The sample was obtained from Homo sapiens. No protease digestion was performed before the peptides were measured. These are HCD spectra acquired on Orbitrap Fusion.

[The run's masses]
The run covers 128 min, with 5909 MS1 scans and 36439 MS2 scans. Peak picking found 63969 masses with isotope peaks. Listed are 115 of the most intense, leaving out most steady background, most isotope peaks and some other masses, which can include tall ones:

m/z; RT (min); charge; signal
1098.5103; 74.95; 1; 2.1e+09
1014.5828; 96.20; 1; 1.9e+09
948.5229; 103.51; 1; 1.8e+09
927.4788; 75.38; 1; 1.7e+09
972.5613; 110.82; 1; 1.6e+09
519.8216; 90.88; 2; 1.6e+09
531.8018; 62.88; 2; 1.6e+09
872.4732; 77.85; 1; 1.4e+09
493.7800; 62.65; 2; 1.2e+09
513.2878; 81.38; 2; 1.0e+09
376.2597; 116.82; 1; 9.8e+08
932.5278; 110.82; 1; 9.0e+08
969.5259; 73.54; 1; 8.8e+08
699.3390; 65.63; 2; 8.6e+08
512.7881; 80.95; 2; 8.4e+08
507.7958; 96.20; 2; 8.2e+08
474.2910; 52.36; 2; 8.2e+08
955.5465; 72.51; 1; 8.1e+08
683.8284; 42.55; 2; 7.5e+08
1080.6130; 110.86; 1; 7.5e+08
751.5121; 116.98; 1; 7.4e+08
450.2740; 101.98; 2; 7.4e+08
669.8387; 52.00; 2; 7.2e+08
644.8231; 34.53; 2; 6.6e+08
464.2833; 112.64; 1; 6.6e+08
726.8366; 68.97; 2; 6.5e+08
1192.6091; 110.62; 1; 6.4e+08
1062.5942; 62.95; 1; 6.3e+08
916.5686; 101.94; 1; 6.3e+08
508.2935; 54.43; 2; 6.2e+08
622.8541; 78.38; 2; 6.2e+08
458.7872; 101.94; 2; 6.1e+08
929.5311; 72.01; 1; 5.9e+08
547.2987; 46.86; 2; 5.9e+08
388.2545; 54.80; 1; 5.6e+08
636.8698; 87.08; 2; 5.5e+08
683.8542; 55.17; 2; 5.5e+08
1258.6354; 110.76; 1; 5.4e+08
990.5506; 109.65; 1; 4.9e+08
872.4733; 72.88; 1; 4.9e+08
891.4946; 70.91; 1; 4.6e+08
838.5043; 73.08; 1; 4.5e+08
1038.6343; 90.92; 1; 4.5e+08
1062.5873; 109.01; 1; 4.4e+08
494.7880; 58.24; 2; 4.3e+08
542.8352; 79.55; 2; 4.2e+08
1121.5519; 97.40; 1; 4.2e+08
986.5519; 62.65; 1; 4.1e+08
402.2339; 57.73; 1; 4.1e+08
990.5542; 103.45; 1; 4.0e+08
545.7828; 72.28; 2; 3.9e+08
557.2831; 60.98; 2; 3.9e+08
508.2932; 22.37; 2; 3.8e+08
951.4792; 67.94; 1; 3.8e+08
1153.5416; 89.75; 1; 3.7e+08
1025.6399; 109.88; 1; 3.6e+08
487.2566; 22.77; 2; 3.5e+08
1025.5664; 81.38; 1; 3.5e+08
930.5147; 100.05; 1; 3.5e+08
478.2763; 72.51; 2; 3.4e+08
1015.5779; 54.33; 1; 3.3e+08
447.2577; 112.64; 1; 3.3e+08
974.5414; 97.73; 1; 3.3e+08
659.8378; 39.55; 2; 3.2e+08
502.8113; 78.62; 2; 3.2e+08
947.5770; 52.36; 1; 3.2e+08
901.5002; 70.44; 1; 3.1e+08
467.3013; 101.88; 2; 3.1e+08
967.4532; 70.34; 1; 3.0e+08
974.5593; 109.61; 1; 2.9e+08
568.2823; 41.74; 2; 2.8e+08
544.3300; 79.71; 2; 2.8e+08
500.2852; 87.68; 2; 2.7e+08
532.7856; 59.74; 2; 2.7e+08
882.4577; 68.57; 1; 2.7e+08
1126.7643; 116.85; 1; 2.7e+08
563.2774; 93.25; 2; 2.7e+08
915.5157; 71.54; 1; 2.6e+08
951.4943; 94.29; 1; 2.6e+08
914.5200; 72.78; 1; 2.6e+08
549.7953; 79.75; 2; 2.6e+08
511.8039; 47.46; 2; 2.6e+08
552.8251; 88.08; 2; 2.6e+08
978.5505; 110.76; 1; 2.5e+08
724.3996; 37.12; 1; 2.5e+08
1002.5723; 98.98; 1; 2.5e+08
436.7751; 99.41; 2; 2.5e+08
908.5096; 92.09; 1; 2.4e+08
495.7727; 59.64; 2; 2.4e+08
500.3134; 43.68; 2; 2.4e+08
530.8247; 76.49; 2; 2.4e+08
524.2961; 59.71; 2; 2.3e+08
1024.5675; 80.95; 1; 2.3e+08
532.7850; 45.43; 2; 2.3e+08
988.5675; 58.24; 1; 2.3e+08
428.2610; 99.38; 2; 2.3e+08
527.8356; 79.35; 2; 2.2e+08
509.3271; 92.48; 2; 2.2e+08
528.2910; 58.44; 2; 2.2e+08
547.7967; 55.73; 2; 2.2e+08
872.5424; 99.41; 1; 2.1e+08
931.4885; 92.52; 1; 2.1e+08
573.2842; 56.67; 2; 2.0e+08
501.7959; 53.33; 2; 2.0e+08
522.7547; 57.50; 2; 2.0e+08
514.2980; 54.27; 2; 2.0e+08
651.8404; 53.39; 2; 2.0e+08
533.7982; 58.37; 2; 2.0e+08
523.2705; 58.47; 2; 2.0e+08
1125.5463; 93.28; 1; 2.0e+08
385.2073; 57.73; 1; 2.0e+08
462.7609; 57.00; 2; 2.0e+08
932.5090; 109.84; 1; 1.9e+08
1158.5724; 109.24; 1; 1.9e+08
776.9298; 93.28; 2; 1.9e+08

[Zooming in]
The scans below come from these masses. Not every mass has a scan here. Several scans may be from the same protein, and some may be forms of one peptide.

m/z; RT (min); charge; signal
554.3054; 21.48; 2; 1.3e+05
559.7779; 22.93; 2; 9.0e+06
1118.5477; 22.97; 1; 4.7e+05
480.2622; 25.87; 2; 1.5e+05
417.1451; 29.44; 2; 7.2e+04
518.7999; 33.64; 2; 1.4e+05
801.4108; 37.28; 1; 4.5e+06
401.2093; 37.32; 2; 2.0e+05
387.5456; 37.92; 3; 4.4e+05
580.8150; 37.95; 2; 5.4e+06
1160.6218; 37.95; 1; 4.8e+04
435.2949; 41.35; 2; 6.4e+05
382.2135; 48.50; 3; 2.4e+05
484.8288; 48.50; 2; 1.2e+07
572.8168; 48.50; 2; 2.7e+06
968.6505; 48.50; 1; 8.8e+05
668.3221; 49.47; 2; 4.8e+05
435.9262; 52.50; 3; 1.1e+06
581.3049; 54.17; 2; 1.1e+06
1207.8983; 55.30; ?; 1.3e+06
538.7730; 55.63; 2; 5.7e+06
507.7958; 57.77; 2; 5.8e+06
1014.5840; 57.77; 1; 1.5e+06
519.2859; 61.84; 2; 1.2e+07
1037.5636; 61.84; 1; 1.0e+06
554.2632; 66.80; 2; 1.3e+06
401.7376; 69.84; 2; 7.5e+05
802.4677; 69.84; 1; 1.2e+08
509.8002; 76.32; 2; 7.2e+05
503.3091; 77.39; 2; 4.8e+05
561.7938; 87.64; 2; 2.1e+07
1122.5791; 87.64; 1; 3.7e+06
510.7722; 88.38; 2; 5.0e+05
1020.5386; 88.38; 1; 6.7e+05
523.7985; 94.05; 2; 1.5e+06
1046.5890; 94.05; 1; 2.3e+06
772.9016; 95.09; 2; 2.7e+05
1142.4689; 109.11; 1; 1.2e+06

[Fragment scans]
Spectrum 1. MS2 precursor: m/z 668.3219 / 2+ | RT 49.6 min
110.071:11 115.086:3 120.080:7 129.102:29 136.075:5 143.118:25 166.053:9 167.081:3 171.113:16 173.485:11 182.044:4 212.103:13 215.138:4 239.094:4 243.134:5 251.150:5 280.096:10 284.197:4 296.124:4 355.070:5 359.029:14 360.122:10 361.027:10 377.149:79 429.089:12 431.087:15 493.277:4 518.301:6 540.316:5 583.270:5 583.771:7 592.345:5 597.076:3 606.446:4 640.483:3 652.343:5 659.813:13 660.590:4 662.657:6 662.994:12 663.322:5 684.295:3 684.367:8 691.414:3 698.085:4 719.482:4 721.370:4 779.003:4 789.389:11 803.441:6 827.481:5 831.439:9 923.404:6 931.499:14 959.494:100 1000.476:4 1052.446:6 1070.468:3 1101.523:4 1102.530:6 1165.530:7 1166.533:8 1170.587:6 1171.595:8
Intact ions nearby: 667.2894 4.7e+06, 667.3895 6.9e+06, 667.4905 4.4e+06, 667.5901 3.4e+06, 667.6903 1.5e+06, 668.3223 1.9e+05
Labelled peaks: F immonium at 120.080; a2 at 143.118; y1 at 166.053; b2 at 171.113; internal PN at 212.103; internal LE-CO at 215.138; internal LE at 243.134; y2 at 280.096; b3 at 284.197; y3-NH3 at 360.122; y3 at 377.149; y9^2 at 583.270; y9^2 isotope at 583.771; p-NH3^2 at 659.813; b6 at 684.367; a7 at 803.441; b7 at 831.439; y7 at 923.404; a8 at 931.499; b8 at 959.494; y8 at 1052.446; y9 at 1165.530; y9 isotope at 1166.533; b10 at 1170.587; b10 isotope at 1171.595
Proposed peptide: AVLEDRFQPNM[+15.9949]
Match probability: 0.99
Close rivals: none
Source protein: Proteasome subunit beta type-10 (PSMB10, P40306)

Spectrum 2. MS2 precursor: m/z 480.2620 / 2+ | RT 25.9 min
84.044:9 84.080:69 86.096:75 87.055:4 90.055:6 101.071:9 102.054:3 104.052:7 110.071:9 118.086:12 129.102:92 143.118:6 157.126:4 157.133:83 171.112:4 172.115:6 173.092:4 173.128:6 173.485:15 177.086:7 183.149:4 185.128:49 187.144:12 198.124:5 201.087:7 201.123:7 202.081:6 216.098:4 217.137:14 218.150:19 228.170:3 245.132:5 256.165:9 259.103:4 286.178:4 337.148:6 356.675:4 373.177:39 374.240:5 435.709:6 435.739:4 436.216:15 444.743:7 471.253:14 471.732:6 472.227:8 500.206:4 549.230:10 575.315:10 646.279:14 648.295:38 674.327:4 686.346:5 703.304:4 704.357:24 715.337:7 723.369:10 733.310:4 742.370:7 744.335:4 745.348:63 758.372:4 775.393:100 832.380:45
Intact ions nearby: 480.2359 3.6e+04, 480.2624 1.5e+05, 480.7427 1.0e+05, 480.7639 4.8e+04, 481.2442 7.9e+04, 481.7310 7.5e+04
Labelled peaks: E-H2O immonium at 84.044; K-NH3 immonium at 84.080; L/I immonium at 86.096; N immonium at 87.055; y1 at 90.055; E immonium at 102.054; a2 at 157.133; internal AE-CO at 173.092; b2 at 185.128; internal AE at 201.087; y2-NH3 at 201.123; internal NS at 202.081; y2 at 218.150; a3 at 228.170; b3 at 256.165; internal NSG at 259.103; y4 at 374.240; b9^2 at 435.739; y9^2 at 444.743; p-H2O^2 at 471.253; y6 at 575.315; y7-H2O at 686.346; y7 at 704.357; b8 at 742.370; y8-NH3 at 758.372; y8 at 775.393
Proposed peptide: ALAENSGVKA
Match probability: 0.99
Close rivals: none
Source protein: T-complex protein 1 subunit theta (CCT8, P50990)

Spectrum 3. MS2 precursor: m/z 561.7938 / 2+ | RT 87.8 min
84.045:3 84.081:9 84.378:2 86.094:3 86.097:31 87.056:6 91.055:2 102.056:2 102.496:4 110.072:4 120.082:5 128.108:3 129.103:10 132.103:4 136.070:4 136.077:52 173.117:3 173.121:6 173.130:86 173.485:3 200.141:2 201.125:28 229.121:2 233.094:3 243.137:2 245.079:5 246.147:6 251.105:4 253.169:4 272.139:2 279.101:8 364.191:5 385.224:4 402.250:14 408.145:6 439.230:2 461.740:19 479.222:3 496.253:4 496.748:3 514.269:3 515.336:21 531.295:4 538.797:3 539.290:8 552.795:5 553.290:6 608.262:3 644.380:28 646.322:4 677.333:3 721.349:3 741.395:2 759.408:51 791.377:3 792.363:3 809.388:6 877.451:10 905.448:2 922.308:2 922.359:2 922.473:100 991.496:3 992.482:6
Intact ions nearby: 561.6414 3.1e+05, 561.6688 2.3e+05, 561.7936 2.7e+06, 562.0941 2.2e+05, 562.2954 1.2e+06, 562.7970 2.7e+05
Labelled peaks: E-H2O immonium at 84.045; L/I immonium at 86.097; N immonium at 87.056; E immonium at 102.056; y1 at 132.103; Y immonium at 136.077; a2 at 173.130; b2 at 201.125; y2-NH3 at 229.121; internal EL at 243.137; internal DE at 245.079; y2 at 246.147; internal YD-CO at 251.105; internal YD at 279.101; b3 at 364.191; y3-NH3 at 385.224; y3 at 402.250; internal YDE at 408.145; b7^2 at 439.230; y7^2 at 461.740; b4 at 479.222; b8^2 at 496.253; internal DELR at 514.269; y4 at 515.336; p-H2O^2 at 552.795; p-NH3^2 at 553.290; b5 at 608.262; y5 at 644.380; b6 at 721.349; y6-H2O at 741.395; y6 at 759.408; b7 at 877.451; y7-NH3 at 905.448; y7 at 922.473; b8 at 991.496
Proposed peptide: SLYDELRNL
Match probability: 0.99
Close rivals: none
Source protein: Microtubule-associated protein 1S (MAP1S, Q66K74)

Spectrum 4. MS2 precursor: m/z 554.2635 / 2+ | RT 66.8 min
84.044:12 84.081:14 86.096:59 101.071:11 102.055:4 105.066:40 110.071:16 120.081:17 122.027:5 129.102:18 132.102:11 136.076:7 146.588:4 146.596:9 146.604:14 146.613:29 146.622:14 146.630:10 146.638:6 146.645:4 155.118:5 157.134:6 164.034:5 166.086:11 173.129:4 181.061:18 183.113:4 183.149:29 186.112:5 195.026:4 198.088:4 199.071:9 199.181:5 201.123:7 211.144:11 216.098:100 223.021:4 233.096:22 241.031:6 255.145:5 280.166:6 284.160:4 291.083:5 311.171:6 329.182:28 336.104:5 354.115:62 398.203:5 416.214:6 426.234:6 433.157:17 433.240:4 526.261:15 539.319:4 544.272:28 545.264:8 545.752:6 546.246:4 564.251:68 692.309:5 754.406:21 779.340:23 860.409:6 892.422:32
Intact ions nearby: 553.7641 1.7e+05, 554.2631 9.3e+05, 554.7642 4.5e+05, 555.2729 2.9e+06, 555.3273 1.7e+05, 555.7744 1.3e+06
Labelled peaks: none
Proposed peptide: not identified

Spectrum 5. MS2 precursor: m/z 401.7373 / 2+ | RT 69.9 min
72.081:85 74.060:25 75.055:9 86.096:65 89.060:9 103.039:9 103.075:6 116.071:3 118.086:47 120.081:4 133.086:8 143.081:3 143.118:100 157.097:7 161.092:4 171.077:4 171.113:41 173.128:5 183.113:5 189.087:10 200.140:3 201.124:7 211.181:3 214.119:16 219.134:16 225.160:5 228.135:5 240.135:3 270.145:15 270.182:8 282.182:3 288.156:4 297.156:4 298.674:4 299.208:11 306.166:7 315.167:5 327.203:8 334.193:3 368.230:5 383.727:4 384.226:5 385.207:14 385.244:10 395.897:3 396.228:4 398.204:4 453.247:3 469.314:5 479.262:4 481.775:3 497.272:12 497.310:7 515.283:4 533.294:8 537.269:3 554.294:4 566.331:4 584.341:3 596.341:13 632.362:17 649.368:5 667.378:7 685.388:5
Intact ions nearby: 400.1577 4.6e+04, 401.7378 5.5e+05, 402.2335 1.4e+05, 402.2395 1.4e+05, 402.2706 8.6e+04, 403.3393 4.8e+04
Labelled peaks: V immonium at 72.081; T immonium at 74.060; L/I immonium at 86.096; y1 at 118.086; a2 at 143.118; internal VG at 157.097; internal ST-CO at 161.092; internal ST-H2O at 171.077; b2 at 171.113; internal ST at 189.087; y2-H2O at 201.124; internal VGG at 214.119; y2 at 219.134; internal GGL at 228.135; b3 at 270.182; y3-H2O at 288.156; a4 at 299.208; y3 at 306.166; internal GGLS at 315.167; b4 at 327.203; b5 at 384.226; a6 at 469.314; b6 at 497.310; y6-H2O at 515.283; y6 at 533.294; b7-H2O at 566.331; b7 at 584.341; y7 at 632.362; b8-H2O at 667.378; b8 at 685.388
Proposed peptide: GIVGGLSTV
Match probability: 0.99
Close rivals: none
Source protein: Growth hormone-inducible transmembrane protein (GHITM, Q9H3K2)

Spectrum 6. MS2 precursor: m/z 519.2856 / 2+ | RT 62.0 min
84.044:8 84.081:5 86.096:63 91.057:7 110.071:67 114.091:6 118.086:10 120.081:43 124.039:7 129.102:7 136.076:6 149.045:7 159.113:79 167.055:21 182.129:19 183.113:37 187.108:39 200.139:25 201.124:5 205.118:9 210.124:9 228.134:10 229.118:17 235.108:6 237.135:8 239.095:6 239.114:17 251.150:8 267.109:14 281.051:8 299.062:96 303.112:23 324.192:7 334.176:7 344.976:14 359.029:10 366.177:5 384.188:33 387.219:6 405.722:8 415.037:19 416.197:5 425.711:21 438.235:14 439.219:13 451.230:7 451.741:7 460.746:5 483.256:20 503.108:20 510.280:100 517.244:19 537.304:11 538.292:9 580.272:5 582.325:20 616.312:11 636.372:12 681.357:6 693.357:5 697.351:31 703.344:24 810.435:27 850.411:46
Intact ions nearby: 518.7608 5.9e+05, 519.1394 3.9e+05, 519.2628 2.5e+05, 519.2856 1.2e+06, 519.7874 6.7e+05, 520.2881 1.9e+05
Labelled peaks: E-H2O immonium at 84.044; L/I immonium at 86.096; H immonium at 110.071; y1 at 118.086; a2 at 200.139; b2-H2O at 210.124; b2 at 228.134; y2-H2O at 229.118; internal VH at 237.135; internal HE-CO at 239.114; internal HE at 267.109; b3-NH3 at 324.192; y3-H2O at 366.177; y3 at 384.188; b7-H2O^2 at 387.219; y7^2 at 405.722; b4-H2O at 438.235; b4-NH3 at 439.219; internal DVVH at 451.230; b8-H2O^2 at 451.741; b8^2 at 460.746; y4 at 483.256; p-H2O^2 at 510.280; b5-H2O at 537.304; b5-NH3 at 538.292; y5 at 582.325; b6-H2O at 636.372; y6 at 697.351; y7 at 810.435
Proposed peptide: QVLDVVHEV
Match probability: 0.99
Close rivals: none
Source protein: Kalirin (KALRN, O60229)

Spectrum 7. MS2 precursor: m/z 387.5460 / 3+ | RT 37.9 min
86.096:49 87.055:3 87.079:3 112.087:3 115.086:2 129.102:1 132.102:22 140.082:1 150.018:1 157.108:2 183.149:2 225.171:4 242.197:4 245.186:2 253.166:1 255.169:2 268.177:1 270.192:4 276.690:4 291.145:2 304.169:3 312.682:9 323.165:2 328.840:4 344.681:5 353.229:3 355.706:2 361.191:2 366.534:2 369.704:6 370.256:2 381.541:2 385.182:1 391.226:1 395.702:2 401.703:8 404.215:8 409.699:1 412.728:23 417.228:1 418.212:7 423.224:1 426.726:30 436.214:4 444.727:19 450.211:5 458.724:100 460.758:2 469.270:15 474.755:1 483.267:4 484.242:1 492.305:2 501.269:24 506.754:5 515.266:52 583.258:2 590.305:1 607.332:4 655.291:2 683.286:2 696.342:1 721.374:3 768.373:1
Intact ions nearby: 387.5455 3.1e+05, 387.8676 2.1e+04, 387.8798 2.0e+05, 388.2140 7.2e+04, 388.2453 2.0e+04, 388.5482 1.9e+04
Labelled peaks: L/I immonium at 86.096; N immonium at 87.055; R-NH3 immonium at 112.087; y1 at 132.102; a2 at 242.197; y2 at 245.186; b2-NH3 at 253.166; b2 at 270.192; b5^2 at 344.681; b3-CH4SO at 353.229; p-H2O^3 at 381.541; b6^2 at 401.703; b3 at 417.228; b7-NH3^2 at 450.211; b7^2 at 458.724; b8-NH3^2 at 506.754; b8^2 at 515.266
Proposed peptide: RLM[+15.9949]RDNNLL
Match probability: 0.99
Close rivals: none
Source protein: E3 ubiquitin-protein ligase RLIM (RLIM, Q9NVW2)

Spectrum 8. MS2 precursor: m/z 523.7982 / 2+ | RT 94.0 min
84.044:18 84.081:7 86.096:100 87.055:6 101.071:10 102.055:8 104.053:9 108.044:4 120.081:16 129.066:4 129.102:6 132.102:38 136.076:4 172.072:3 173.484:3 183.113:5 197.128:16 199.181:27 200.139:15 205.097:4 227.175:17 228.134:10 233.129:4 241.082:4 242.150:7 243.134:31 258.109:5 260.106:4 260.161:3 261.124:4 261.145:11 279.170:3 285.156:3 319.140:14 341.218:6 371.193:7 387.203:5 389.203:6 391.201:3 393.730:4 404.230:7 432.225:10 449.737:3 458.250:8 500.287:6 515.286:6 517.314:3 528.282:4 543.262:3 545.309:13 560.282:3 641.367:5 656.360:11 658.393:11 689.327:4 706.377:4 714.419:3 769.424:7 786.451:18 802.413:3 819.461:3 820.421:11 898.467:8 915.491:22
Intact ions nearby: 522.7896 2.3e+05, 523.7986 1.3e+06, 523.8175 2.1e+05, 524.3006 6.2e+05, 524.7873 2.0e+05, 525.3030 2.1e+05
Labelled peaks: E-H2O immonium at 84.044; L/I immonium at 86.096; N immonium at 87.055; Q immonium at 101.071; E immonium at 102.055; F immonium at 120.081; y1 at 132.102; internal GN at 172.072; a2 at 199.181; internal NI-CO at 200.139; internal FG at 205.097; b2 at 227.175; internal NI at 228.134; internal IQ at 242.150; y2-H2O at 243.134; internal QE at 258.109; y2 at 261.145; internal GNI at 285.156; internal FGN at 319.140; y3-H2O at 371.193; y3 at 389.203; internal IFGN at 432.225; p-NH3^2 at 515.286; a5 at 517.314; b5-NH3 at 528.282; b5 at 545.309; b6-NH3 at 641.367; b6 at 658.393; b7-NH3 at 769.424; b7 at 786.451; y7-H2O at 802.413; y7 at 820.421; b8-NH3 at 898.467; b8 at 915.491
Proposed peptide: IIFGNIQEI
Match probability: 0.99
Close rivals: none
Source protein: Kalirin (KALRN, O60229)

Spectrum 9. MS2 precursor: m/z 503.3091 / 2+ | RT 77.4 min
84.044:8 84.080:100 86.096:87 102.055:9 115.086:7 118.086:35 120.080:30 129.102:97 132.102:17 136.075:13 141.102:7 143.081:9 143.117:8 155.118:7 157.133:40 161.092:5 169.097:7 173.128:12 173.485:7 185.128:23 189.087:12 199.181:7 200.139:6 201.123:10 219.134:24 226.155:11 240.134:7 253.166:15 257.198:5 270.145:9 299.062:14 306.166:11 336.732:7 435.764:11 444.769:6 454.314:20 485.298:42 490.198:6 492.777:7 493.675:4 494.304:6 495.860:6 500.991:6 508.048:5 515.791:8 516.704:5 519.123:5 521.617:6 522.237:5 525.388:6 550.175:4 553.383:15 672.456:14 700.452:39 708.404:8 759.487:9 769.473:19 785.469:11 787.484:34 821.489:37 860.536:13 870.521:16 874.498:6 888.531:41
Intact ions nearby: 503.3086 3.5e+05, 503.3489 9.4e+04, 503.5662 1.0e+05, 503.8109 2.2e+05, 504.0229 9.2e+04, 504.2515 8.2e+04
Labelled peaks: L/I immonium at 86.096; y1 at 118.086; F immonium at 120.080; a2 at 157.133; internal ST-CO at 161.092; b2 at 185.128; internal ST at 189.087; y2-H2O at 201.123; y2 at 219.134; y3 at 306.166; b8-H2O^2 at 435.764; b8^2 at 444.769; b4 at 454.314; p-H2O^2 at 494.304; a5 at 525.388; b5 at 553.383; a6 at 672.456; b6 at 700.452; y6 at 708.404; a7 at 759.487; b7-H2O at 769.473; b7 at 787.484; y7 at 821.489; a8 at 860.536; b8-H2O at 870.521; b8 at 888.531
Proposed peptide: ALLRVFSTV
Match probability: 0.99
Close rivals: none
Source protein: Serine/threonine-protein kinase SMG1 (SMG1, Q96Q15)

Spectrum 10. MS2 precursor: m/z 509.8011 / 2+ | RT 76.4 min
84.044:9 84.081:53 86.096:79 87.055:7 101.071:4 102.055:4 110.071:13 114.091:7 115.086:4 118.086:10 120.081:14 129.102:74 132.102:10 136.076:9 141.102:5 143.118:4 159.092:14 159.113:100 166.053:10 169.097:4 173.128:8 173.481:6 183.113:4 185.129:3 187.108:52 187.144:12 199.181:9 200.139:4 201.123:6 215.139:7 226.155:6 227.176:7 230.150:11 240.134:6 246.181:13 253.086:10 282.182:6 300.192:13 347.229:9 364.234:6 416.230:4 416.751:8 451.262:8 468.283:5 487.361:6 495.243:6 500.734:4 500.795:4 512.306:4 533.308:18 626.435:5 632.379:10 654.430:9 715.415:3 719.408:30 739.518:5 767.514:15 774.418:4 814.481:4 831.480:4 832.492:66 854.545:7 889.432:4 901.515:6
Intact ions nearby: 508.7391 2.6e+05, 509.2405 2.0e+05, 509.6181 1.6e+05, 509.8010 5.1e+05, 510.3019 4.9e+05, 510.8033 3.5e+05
Labelled peaks: K-NH3 immonium at 84.081; L/I immonium at 86.096; y1 at 118.086; W immonium at 159.092; a2 at 159.113; b2-H2O at 169.097; internal LS-CO at 173.128; internal LS-H2O at 183.113; b2 at 187.108; internal LS at 201.123; internal TK at 230.150; y2 at 246.181; b3-H2O at 282.182; b3 at 300.192; y3 at 347.229; internal WTK at 416.230; y7^2 at 416.751; b8^2 at 451.262; b5-H2O at 468.283; p-H2O^2 at 500.795; y4 at 533.308; y5 at 632.379; y6 at 719.408; y7-H2O at 814.481; y7 at 832.492; b8 at 901.515
Proposed peptide: SVLSVWTKV
Match probability: 0.99
Close rivals: none
Source protein: Protein strawberry notch homolog 1 (SBNO1, A3KN83)

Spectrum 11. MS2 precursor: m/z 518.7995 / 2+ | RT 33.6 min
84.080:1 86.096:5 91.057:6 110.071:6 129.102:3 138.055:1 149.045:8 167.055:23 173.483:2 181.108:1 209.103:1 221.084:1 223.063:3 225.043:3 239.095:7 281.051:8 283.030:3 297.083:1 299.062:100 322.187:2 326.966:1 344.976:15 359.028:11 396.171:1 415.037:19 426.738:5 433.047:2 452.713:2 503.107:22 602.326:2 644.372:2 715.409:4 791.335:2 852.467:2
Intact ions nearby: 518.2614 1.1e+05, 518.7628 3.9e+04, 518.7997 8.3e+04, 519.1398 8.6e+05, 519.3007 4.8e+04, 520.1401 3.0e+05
Labelled peaks: L/I immonium at 86.096; H immonium at 110.071; b3 at 322.187; y7^2 at 426.738; y5 at 644.372; y6 at 715.409; y7 at 852.467
Proposed peptide: ALHAQVERL
Match probability: 0.90
Close rivals: none
Source protein: Myb-binding protein 1A (MYBBP1A, Q9BQG0)

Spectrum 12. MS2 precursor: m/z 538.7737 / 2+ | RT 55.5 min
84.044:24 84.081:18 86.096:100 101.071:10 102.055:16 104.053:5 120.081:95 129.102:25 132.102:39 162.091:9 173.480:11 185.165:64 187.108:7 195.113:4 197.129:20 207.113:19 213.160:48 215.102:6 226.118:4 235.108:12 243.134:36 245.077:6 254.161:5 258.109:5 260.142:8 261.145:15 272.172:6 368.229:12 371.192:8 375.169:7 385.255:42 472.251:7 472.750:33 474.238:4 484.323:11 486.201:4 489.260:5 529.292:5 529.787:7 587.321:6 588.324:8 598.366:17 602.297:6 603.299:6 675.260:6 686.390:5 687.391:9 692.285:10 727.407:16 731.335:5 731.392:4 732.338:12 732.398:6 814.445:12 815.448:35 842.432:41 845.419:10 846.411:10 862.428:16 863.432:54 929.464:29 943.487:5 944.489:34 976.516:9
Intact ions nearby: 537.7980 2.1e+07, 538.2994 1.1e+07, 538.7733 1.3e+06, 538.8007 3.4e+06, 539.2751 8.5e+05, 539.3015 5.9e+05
Labelled peaks: E-H2O immonium at 84.044; L/I immonium at 86.096; E immonium at 102.055; F immonium at 120.081; y1 at 132.102; a2 at 207.113; b2 at 235.108; y3-NH3 at 368.229; y3 at 385.255; y4 at 484.323; y5 at 598.366; b6-NH3 at 675.260; b6 at 692.285; y6 at 727.407; y7 at 842.432; y8 at 929.464
Proposed peptide: FSDENVPRL
Match probability: 0.99
Close rivals: none
Source protein: Myb-binding protein 1A (MYBBP1A, Q9BQG0)
Likely also present: VLMKDVQEI (2+), giving b2 at 213.160; y2 at 261.145; b5 at 587.321; y5 at 603.299; b6 at 686.390; y6 at 731.392; b7 at 814.445; y7 at 862.428; b8 at 943.487

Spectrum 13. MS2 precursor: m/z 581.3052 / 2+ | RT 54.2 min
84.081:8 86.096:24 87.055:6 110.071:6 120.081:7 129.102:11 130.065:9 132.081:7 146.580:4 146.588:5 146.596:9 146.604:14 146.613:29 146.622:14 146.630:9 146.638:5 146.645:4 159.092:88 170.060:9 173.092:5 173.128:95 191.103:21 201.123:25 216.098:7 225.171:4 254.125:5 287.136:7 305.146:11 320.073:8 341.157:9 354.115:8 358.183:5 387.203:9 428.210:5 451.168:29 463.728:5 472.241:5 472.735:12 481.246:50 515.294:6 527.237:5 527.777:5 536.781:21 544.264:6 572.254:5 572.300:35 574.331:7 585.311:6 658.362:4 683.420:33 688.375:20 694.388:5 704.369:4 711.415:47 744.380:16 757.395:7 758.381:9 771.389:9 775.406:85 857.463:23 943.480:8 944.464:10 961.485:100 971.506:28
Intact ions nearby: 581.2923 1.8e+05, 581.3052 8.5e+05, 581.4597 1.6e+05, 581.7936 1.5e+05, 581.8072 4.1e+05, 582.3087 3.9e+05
Labelled peaks: L/I immonium at 86.096; N immonium at 87.055; W immonium at 159.092; y2-H2O at 173.092; a2 at 173.128; y2 at 191.103; b2 at 201.123; internal NT at 216.098; y3-H2O at 287.136; y3 at 305.146; internal SNR at 358.183; b3 at 387.203; y8-H2O^2 at 472.241; y8-NH3^2 at 472.735; y8^2 at 481.246; b9-H2O^2 at 527.777; b9^2 at 536.781; internal WSNR at 544.264; p-H2O^2 at 572.300; y5 at 574.331; y6 at 688.375; b6 at 744.380; y7-H2O at 757.395; y7-NH3 at 758.381; y7 at 775.406; b7 at 857.463; y8-H2O at 943.480; y8-NH3 at 944.464; y8 at 961.485; b8 at 971.506
Proposed peptide: SLWSNRINTA
Match probability: 0.99
Close rivals: none
Source protein: Integrator complex subunit 13 (INTS13, Q9NVM9)

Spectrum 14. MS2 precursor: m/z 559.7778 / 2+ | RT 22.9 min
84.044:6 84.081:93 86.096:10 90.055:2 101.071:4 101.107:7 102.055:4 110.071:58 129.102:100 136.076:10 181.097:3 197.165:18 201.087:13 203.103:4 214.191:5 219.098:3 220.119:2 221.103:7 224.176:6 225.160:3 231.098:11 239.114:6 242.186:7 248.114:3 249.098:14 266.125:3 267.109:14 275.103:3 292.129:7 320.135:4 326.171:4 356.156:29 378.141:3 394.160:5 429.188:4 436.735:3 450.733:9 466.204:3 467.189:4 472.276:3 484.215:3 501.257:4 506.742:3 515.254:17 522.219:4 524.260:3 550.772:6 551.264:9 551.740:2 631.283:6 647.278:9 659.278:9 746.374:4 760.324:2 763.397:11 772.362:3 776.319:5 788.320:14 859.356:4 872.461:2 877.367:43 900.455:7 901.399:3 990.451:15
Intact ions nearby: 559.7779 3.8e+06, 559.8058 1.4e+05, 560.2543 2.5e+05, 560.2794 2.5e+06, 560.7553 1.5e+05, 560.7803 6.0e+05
Labelled peaks: E-H2O immonium at 84.044; K-NH3 immonium at 84.081; L/I immonium at 86.096; y1 at 90.055; Q immonium at 101.071; a1 at 101.107; E immonium at 102.055; H immonium at 110.071; Y immonium at 136.076; y2-H2O at 201.087; internal TE-CO at 203.103; a2 at 214.191; y2 at 219.098; b2-H2O at 224.176; b2-NH3 at 225.160; internal TE at 231.098; internal HE-CO at 239.114; b2 at 242.186; internal HE-H2O at 249.098; internal QH at 266.125; internal HE at 267.109; internal YQ at 292.129; y3 at 356.156; internal TEY at 394.160; internal YQH at 429.188; b7^2 at 450.733; y4-H2O at 466.204; y4-NH3 at 467.189; b4 at 472.276; y4 at 484.215; b8-NH3^2 at 506.742; b8^2 at 515.254; internal TEYQ at 522.219; p-H2O^2 at 550.772; p-NH3^2 at 551.264; y5 at 647.278; b6-NH3 at 746.374; b6 at 763.397; y6 at 776.319; y7-H2O at 859.356; a7 at 872.461; y7 at 877.367; b7 at 900.455; y8 at 990.451
Proposed peptide: KITEYQHEA
Match probability: 0.99
Close rivals: none
Source protein: Integrator complex subunit 13 (INTS13, Q9NVM9)

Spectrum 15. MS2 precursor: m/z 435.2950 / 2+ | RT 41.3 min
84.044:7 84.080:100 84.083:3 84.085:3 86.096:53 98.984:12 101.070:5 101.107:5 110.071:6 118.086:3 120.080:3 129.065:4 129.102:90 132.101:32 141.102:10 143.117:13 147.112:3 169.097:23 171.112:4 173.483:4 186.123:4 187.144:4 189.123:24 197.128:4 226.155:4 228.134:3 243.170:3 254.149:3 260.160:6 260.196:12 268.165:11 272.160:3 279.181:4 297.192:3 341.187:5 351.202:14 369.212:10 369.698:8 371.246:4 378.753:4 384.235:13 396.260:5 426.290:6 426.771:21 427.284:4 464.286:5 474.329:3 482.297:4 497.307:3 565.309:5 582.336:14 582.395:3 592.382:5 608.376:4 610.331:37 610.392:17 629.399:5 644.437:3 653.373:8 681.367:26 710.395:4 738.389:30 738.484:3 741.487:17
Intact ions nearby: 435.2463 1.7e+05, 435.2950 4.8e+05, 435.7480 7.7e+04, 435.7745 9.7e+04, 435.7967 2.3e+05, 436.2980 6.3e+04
Labelled peaks: K-NH3 immonium at 84.080; L/I immonium at 86.096; a1 at 101.107; y1 at 132.101; b2 at 226.155; y2-NH3 at 243.170; internal AVT-H2O at 254.149; y2 at 260.196; internal PAV at 268.165; internal AVT at 272.160; b3-H2O at 279.181; b3 at 297.192; internal PAVT at 369.212; y7^2 at 371.246; b4 at 396.260; p-H2O^2 at 426.290; y4 at 474.329; internal PAVTI at 482.297; b5 at 497.307; a6 at 582.395; b6-H2O at 592.382; b6 at 610.392; y6 at 644.437; b7 at 738.484; y7 at 741.487
Proposed peptide: KPAVTIKL
Match probability: 0.99
Close rivals: none
Source protein: COMM domain-containing protein 2 (COMMD2, Q86X83)
Likely also present: RLGGPEAGL (2+), giving y2 at 189.123; y3 at 260.160; b4 at 384.235; b6 at 610.331; b7 at 681.367; b8 at 738.389

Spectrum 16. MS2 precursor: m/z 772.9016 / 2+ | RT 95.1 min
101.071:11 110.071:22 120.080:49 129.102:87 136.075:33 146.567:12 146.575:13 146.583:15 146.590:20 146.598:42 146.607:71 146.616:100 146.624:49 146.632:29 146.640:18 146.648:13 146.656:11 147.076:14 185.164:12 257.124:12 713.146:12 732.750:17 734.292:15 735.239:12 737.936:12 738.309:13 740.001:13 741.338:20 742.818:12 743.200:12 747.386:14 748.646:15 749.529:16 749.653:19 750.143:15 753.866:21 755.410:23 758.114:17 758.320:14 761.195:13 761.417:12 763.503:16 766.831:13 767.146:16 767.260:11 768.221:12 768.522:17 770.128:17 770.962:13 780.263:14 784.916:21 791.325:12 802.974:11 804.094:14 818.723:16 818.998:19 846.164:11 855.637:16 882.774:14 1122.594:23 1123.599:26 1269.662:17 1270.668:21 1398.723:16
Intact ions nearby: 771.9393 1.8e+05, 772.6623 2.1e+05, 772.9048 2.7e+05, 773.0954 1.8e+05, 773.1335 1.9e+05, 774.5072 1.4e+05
Labelled peaks: none
Proposed peptide: unassigned

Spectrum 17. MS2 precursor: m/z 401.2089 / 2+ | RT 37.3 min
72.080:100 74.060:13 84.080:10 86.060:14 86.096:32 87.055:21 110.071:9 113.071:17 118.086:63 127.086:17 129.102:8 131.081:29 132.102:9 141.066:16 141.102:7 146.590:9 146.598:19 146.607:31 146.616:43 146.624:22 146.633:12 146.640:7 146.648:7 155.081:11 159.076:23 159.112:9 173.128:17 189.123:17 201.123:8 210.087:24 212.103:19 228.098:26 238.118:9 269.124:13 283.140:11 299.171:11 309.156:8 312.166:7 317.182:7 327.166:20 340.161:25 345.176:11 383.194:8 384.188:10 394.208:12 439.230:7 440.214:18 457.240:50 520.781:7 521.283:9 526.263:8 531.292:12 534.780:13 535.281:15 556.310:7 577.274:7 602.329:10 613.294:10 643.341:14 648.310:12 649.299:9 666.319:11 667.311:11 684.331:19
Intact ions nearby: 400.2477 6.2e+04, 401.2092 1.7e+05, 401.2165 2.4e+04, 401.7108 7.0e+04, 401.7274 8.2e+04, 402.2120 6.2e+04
Labelled peaks: V immonium at 72.080; T immonium at 74.060; N immonium at 87.055; y1 at 118.086; internal GP-CO at 127.086; a2 at 131.081; b2-H2O at 141.066; internal GP at 155.081; b2 at 159.076; y2 at 189.123; internal PN at 212.103; b3-H2O at 228.098; internal GPN at 269.124; internal PNA at 283.140; a4 at 317.182; b4-H2O at 327.166; internal GPNA at 340.161; b4 at 345.176; y4-NH3 at 383.194; b5-H2O at 384.188; y5-NH3 at 440.214; y5 at 457.240; y6 at 556.310; b7 at 613.294; y7 at 643.341; b8-H2O at 666.319; b8-NH3 at 667.311; b8 at 684.331
Proposed peptide: GTSVGPNAV
Match probability: 0.90
Close rivals: none
Source protein: Transcription factor HES-1 (HES1, Q14469)

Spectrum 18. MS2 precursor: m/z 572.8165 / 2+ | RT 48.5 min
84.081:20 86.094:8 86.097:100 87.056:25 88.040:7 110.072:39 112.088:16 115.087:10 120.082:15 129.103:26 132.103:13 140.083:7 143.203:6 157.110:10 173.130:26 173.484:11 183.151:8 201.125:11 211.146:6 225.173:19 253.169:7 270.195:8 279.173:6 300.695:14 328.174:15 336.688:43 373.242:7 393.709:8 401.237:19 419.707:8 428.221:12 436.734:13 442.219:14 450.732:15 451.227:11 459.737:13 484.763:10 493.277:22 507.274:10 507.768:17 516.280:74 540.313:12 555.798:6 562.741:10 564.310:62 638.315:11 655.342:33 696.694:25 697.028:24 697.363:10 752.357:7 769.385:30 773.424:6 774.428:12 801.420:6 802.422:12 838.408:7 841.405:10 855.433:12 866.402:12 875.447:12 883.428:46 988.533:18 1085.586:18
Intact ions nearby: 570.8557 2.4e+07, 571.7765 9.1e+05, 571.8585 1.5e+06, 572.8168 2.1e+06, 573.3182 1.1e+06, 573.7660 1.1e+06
Compared with scan 7, the neutral mass is about 16.00 Da lighter. Recurring here: scan 7's b2 and y1. Moved by the same mass, divided by the ion's charge: that scan's b3 to 401.237, b5^2 to 336.688, b6^2 to 393.709, b7^2 to 450.732, b8^2 to 507.274.
Labelled peaks: L/I immonium at 86.097; N immonium at 87.056; D immonium at 88.040; R-NH3 immonium at 112.088; y1 at 132.103; b2-NH3 at 253.169; b2 at 270.195; b4^2 at 279.173; b5-NH3^2 at 328.174; b5^2 at 336.688; a3 at 373.242; b6^2 at 393.709; b3 at 401.237; b7-NH3^2 at 442.219; b7^2 at 450.732; b8^2 at 507.274; b4-NH3 at 540.313; p-NH3^2 at 564.310; b5-NH3 at 655.342; b6-NH3 at 769.385; y7 at 875.447; b7-NH3 at 883.428; y8 at 988.533
Proposed peptide: RLMRDNNLL
Match probability: 0.99
Close rivals: none
Source protein: E3 ubiquitin-protein ligase RLIM (RLIM, Q9NVW2)

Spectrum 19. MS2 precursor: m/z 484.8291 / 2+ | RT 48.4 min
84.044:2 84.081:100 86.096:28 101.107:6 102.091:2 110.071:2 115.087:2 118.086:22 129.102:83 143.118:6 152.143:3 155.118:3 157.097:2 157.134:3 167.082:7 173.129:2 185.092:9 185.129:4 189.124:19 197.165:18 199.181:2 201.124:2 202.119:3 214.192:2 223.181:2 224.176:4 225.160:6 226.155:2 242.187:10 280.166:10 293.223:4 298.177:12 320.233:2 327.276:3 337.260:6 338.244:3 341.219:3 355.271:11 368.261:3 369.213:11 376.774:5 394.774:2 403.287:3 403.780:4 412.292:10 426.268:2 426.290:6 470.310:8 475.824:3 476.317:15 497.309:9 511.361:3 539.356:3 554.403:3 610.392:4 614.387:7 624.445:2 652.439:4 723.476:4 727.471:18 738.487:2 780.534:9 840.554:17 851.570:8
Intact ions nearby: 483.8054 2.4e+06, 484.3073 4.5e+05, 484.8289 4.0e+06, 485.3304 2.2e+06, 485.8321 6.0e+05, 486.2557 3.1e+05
Labelled peaks: K-NH3 immonium at 84.081; L/I immonium at 86.096; a1 at 101.107; y1 at 118.086; y2 at 189.124; a2 at 214.192; b2-H2O at 224.176; b2-NH3 at 225.160; b2 at 242.187; internal PSL-H2O at 280.166; internal PSL at 298.177; a3 at 327.276; b3-H2O at 337.260; b3-NH3 at 338.244; b3 at 355.271; internal PSLA at 369.213; internal LKPS at 426.268; b8^2 at 426.290; p-H2O^2 at 475.824; p-NH3^2 at 476.317; y6 at 614.387; y7 at 727.471; b7 at 780.534; y8 at 840.554; b8 at 851.570
Proposed peptide: KLLKPSLAV
Match probability: 0.99
Close rivals: none
Source protein: Transcription factor JunB (JUNB, P17275)

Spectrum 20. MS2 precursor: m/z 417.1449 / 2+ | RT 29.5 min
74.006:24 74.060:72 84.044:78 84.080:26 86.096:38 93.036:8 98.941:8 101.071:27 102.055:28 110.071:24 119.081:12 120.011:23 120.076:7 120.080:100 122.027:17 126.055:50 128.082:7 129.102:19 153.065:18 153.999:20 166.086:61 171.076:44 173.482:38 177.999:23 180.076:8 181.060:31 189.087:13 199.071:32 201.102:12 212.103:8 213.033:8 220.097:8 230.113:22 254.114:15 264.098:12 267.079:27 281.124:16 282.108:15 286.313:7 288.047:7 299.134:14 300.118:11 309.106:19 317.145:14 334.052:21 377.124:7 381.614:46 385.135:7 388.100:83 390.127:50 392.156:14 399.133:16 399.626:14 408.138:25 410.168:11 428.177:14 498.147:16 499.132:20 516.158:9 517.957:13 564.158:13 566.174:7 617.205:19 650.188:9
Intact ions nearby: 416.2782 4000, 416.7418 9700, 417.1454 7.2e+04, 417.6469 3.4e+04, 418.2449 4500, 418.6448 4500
Labelled peaks: none
Proposed peptide: unidentified

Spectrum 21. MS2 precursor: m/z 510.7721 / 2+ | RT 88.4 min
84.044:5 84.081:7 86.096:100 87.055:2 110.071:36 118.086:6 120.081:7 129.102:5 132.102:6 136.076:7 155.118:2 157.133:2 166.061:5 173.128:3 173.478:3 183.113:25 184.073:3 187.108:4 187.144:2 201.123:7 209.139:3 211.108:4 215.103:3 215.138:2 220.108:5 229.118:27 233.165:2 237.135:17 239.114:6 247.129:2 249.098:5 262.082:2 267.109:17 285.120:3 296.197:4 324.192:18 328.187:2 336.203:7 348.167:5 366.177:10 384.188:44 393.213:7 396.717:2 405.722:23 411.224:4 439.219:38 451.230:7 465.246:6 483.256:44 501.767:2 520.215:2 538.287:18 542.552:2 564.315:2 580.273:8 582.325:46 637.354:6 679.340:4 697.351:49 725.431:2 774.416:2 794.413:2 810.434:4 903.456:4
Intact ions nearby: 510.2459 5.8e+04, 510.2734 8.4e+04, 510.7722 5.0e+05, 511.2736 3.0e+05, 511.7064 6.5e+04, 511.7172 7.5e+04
Relative to scan 6, this peptide measures about 17.03 Da lighter. Recurring here: that scan's y1, y3, y4, y5, y6, y7 and y7^2. Moved by the same mass: that scan's b2 to 211.108.
Labelled peaks: a1 at 84.044; L/I immonium at 86.096; H immonium at 110.071; y1 at 118.086; a2 at 183.113; internal DV-CO at 187.108; internal VH-CO at 209.139; b2 at 211.108; internal DV at 215.103; y2-H2O at 229.118; internal VH at 237.135; internal HE-CO at 239.114; y2 at 247.129; internal HE-H2O at 249.098; internal HE at 267.109; a3 at 296.197; b3 at 324.192; internal VLD at 328.187; internal VVH at 336.203; y3-H2O at 366.177; y3 at 384.188; y7-H2O^2 at 396.717; y7^2 at 405.722; a4 at 411.224; b4 at 439.219; internal DVVH at 451.230; y4-H2O at 465.246; y4 at 483.256; p-H2O^2 at 501.767; b5 at 538.287; y5-H2O at 564.315; y5 at 582.325; b6 at 637.354; y6-H2O at 679.340; y6 at 697.351; b7 at 774.416; y7 at 810.434; b8 at 903.456
Proposed peptide: [-17.0265]-QVLDVVHEV
Match probability: 0.99
Close rivals: none
Source protein: Kalirin (KALRN, O60229)

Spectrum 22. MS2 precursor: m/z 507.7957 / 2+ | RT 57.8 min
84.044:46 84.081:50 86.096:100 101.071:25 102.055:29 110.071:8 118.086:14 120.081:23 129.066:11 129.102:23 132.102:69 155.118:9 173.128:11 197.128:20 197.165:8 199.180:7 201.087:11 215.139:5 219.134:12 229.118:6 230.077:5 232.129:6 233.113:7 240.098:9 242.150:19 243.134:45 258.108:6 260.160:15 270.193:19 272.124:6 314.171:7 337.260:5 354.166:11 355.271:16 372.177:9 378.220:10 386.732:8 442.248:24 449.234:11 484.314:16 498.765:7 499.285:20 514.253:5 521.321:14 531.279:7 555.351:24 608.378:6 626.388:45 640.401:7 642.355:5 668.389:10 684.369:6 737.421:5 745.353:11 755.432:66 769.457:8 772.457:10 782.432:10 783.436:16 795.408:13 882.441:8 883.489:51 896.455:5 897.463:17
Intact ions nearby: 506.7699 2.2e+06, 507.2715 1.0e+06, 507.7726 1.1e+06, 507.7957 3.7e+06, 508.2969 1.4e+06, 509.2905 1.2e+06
Labelled peaks: E-H2O immonium at 84.044; K-NH3 immonium at 84.081; L/I immonium at 86.096; Q immonium at 101.071; E immonium at 102.055; y1 at 132.102; internal EA at 201.087; internal EQ-H2O at 240.098; y2-H2O at 242.150; y2-NH3 at 243.134; internal EQ at 258.108; y2 at 260.160; internal EAA at 272.124; internal LEA at 314.171; b3-H2O at 337.260; b3 at 355.271; y3-NH3 at 372.177; b7^2 at 378.220; b8^2 at 442.248; b4 at 484.314; p-NH3^2 at 499.285; y5-NH3 at 514.253; y5 at 531.279; b5 at 555.351; b6-H2O at 608.378; b6 at 626.388; b7-H2O at 737.421; b7 at 755.432; b8 at 883.489
Proposed peptide: KLLEAAEQL
Match probability: 0.99
Close rivals: none
Source protein: Kalirin (KALRN, O60229) (or a close relative)
Likely also present: RLPPGFNDV (2+), giving y1 at 118.086; y2 at 233.113; b2 at 270.193; b5 at 521.321; b6 at 668.389; y7 at 745.353; b7 at 782.432; b8 at 897.463

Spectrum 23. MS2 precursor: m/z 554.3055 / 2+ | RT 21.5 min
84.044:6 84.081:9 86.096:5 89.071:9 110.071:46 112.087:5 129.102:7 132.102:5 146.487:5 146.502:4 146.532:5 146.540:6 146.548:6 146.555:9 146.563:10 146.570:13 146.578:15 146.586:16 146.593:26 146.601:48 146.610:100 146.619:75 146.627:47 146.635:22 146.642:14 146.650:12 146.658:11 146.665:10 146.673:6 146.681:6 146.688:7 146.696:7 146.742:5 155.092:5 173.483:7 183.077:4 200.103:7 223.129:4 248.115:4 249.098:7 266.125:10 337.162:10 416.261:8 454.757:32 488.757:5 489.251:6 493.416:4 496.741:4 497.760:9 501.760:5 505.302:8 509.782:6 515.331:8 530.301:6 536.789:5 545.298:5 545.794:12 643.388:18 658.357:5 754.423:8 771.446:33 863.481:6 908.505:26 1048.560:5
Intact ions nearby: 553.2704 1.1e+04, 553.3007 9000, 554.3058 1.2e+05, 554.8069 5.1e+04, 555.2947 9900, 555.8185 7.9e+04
Labelled peaks: Q-NH3 immonium at 84.044; L/I immonium at 86.096; H immonium at 110.071; R-NH3 immonium at 112.087; y1 at 132.102; b2-NH3 at 183.077; b2 at 200.103; b3 at 337.162; y3 at 416.261; y7^2 at 454.757; b8^2 at 488.757; y4 at 515.331; p-H2O^2 at 545.298; p-NH3^2 at 545.794; y5 at 643.388; y6-NH3 at 754.423; y6 at 771.446; y7 at 908.505
Proposed peptide: AQHQQVRQI
Match probability: 0.99
Close rivals: none
Source protein: Small ribosomal subunit protein eS1 (RPS3A, P61247)

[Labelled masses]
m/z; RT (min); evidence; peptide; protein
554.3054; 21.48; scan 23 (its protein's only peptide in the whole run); AQHQQVRQI; RPS3A (rests on one peptide)
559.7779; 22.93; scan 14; KITEYQHEA; INTS13
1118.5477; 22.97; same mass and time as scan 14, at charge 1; KITEYQHEA; INTS13
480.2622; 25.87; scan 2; ALAENSGVKA; CCT8
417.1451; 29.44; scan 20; no label; -
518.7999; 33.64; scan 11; ALHAQVERL; MYBBP1A
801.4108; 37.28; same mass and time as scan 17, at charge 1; GTSVGPNAV; HES1
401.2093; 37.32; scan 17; GTSVGPNAV; HES1
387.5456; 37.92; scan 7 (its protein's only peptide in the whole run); RLM[+15.9949]RDNNLL; RLIM (rests on one peptide)
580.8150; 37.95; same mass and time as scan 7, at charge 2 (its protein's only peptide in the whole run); RLM[+15.9949]RDNNLL; RLIM (rests on one peptide)
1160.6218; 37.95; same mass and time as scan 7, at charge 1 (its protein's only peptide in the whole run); RLM[+15.9949]RDNNLL; RLIM (rests on one peptide)
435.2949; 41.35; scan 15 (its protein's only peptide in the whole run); KPAVTIKL; COMMD2 (rests on one peptide)
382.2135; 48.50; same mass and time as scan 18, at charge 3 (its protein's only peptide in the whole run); RLMRDNNLL; RLIM (rests on one peptide)
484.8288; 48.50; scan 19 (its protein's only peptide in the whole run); KLLKPSLAV; JUNB (rests on one peptide)
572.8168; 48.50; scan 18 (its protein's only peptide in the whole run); RLMRDNNLL; RLIM (rests on one peptide)
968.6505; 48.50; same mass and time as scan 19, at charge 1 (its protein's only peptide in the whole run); KLLKPSLAV; JUNB (rests on one peptide)
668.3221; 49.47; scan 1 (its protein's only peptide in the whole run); AVLEDRFQPNM[+15.9949]; PSMB10 (rests on one peptide)
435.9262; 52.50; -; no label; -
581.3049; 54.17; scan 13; SLWSNRINTA; INTS13
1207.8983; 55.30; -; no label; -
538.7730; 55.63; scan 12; FSDENVPRL; MYBBP1A
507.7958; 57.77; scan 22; KLLEAAEQL; KALRN (or a close relative)
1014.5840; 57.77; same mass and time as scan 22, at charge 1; KLLEAAEQL; KALRN (or a close relative)
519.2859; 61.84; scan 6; QVLDVVHEV; KALRN
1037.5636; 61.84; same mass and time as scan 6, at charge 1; QVLDVVHEV; KALRN
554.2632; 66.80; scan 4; no label; -
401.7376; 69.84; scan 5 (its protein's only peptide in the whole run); GIVGGLSTV; GHITM (rests on one peptide)
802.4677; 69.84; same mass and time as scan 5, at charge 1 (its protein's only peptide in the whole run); GIVGGLSTV; GHITM (rests on one peptide)
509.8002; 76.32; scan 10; SVLSVWTKV; SBNO1
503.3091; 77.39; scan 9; ALLRVFSTV; SMG1
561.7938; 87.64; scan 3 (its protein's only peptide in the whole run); SLYDELRNL; MAP1S (rests on one peptide)
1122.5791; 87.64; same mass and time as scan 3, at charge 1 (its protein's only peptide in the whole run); SLYDELRNL; MAP1S (rests on one peptide)
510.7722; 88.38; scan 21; [-17.0265]-QVLDVVHEV; KALRN
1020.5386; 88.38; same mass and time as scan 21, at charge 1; [-17.0265]-QVLDVVHEV; KALRN
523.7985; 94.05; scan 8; IIFGNIQEI; KALRN
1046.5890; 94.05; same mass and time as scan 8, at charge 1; IIFGNIQEI; KALRN
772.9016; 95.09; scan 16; no label; -
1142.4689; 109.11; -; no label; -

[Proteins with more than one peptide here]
- Scans 6, 8, 21 and 22: 3 peptides of Kalirin (KALRN, O60229). These scans cover residues 506-514, 596-604 and 1328-1336 of its 2986 residues. 1 of the peptides could also come from a close relative.
- Scans 11 and 12: 2 peptides of Myb-binding protein 1A (MYBBP1A, Q9BQG0). These scans cover residues 239-247 and 899-907 of its 1328 residues.
- Scans 13 and 14: 2 peptides of Integrator complex subunit 13 (INTS13, Q9NVM9). These scans cover residues 135-143 and 655-664 of its 706 residues.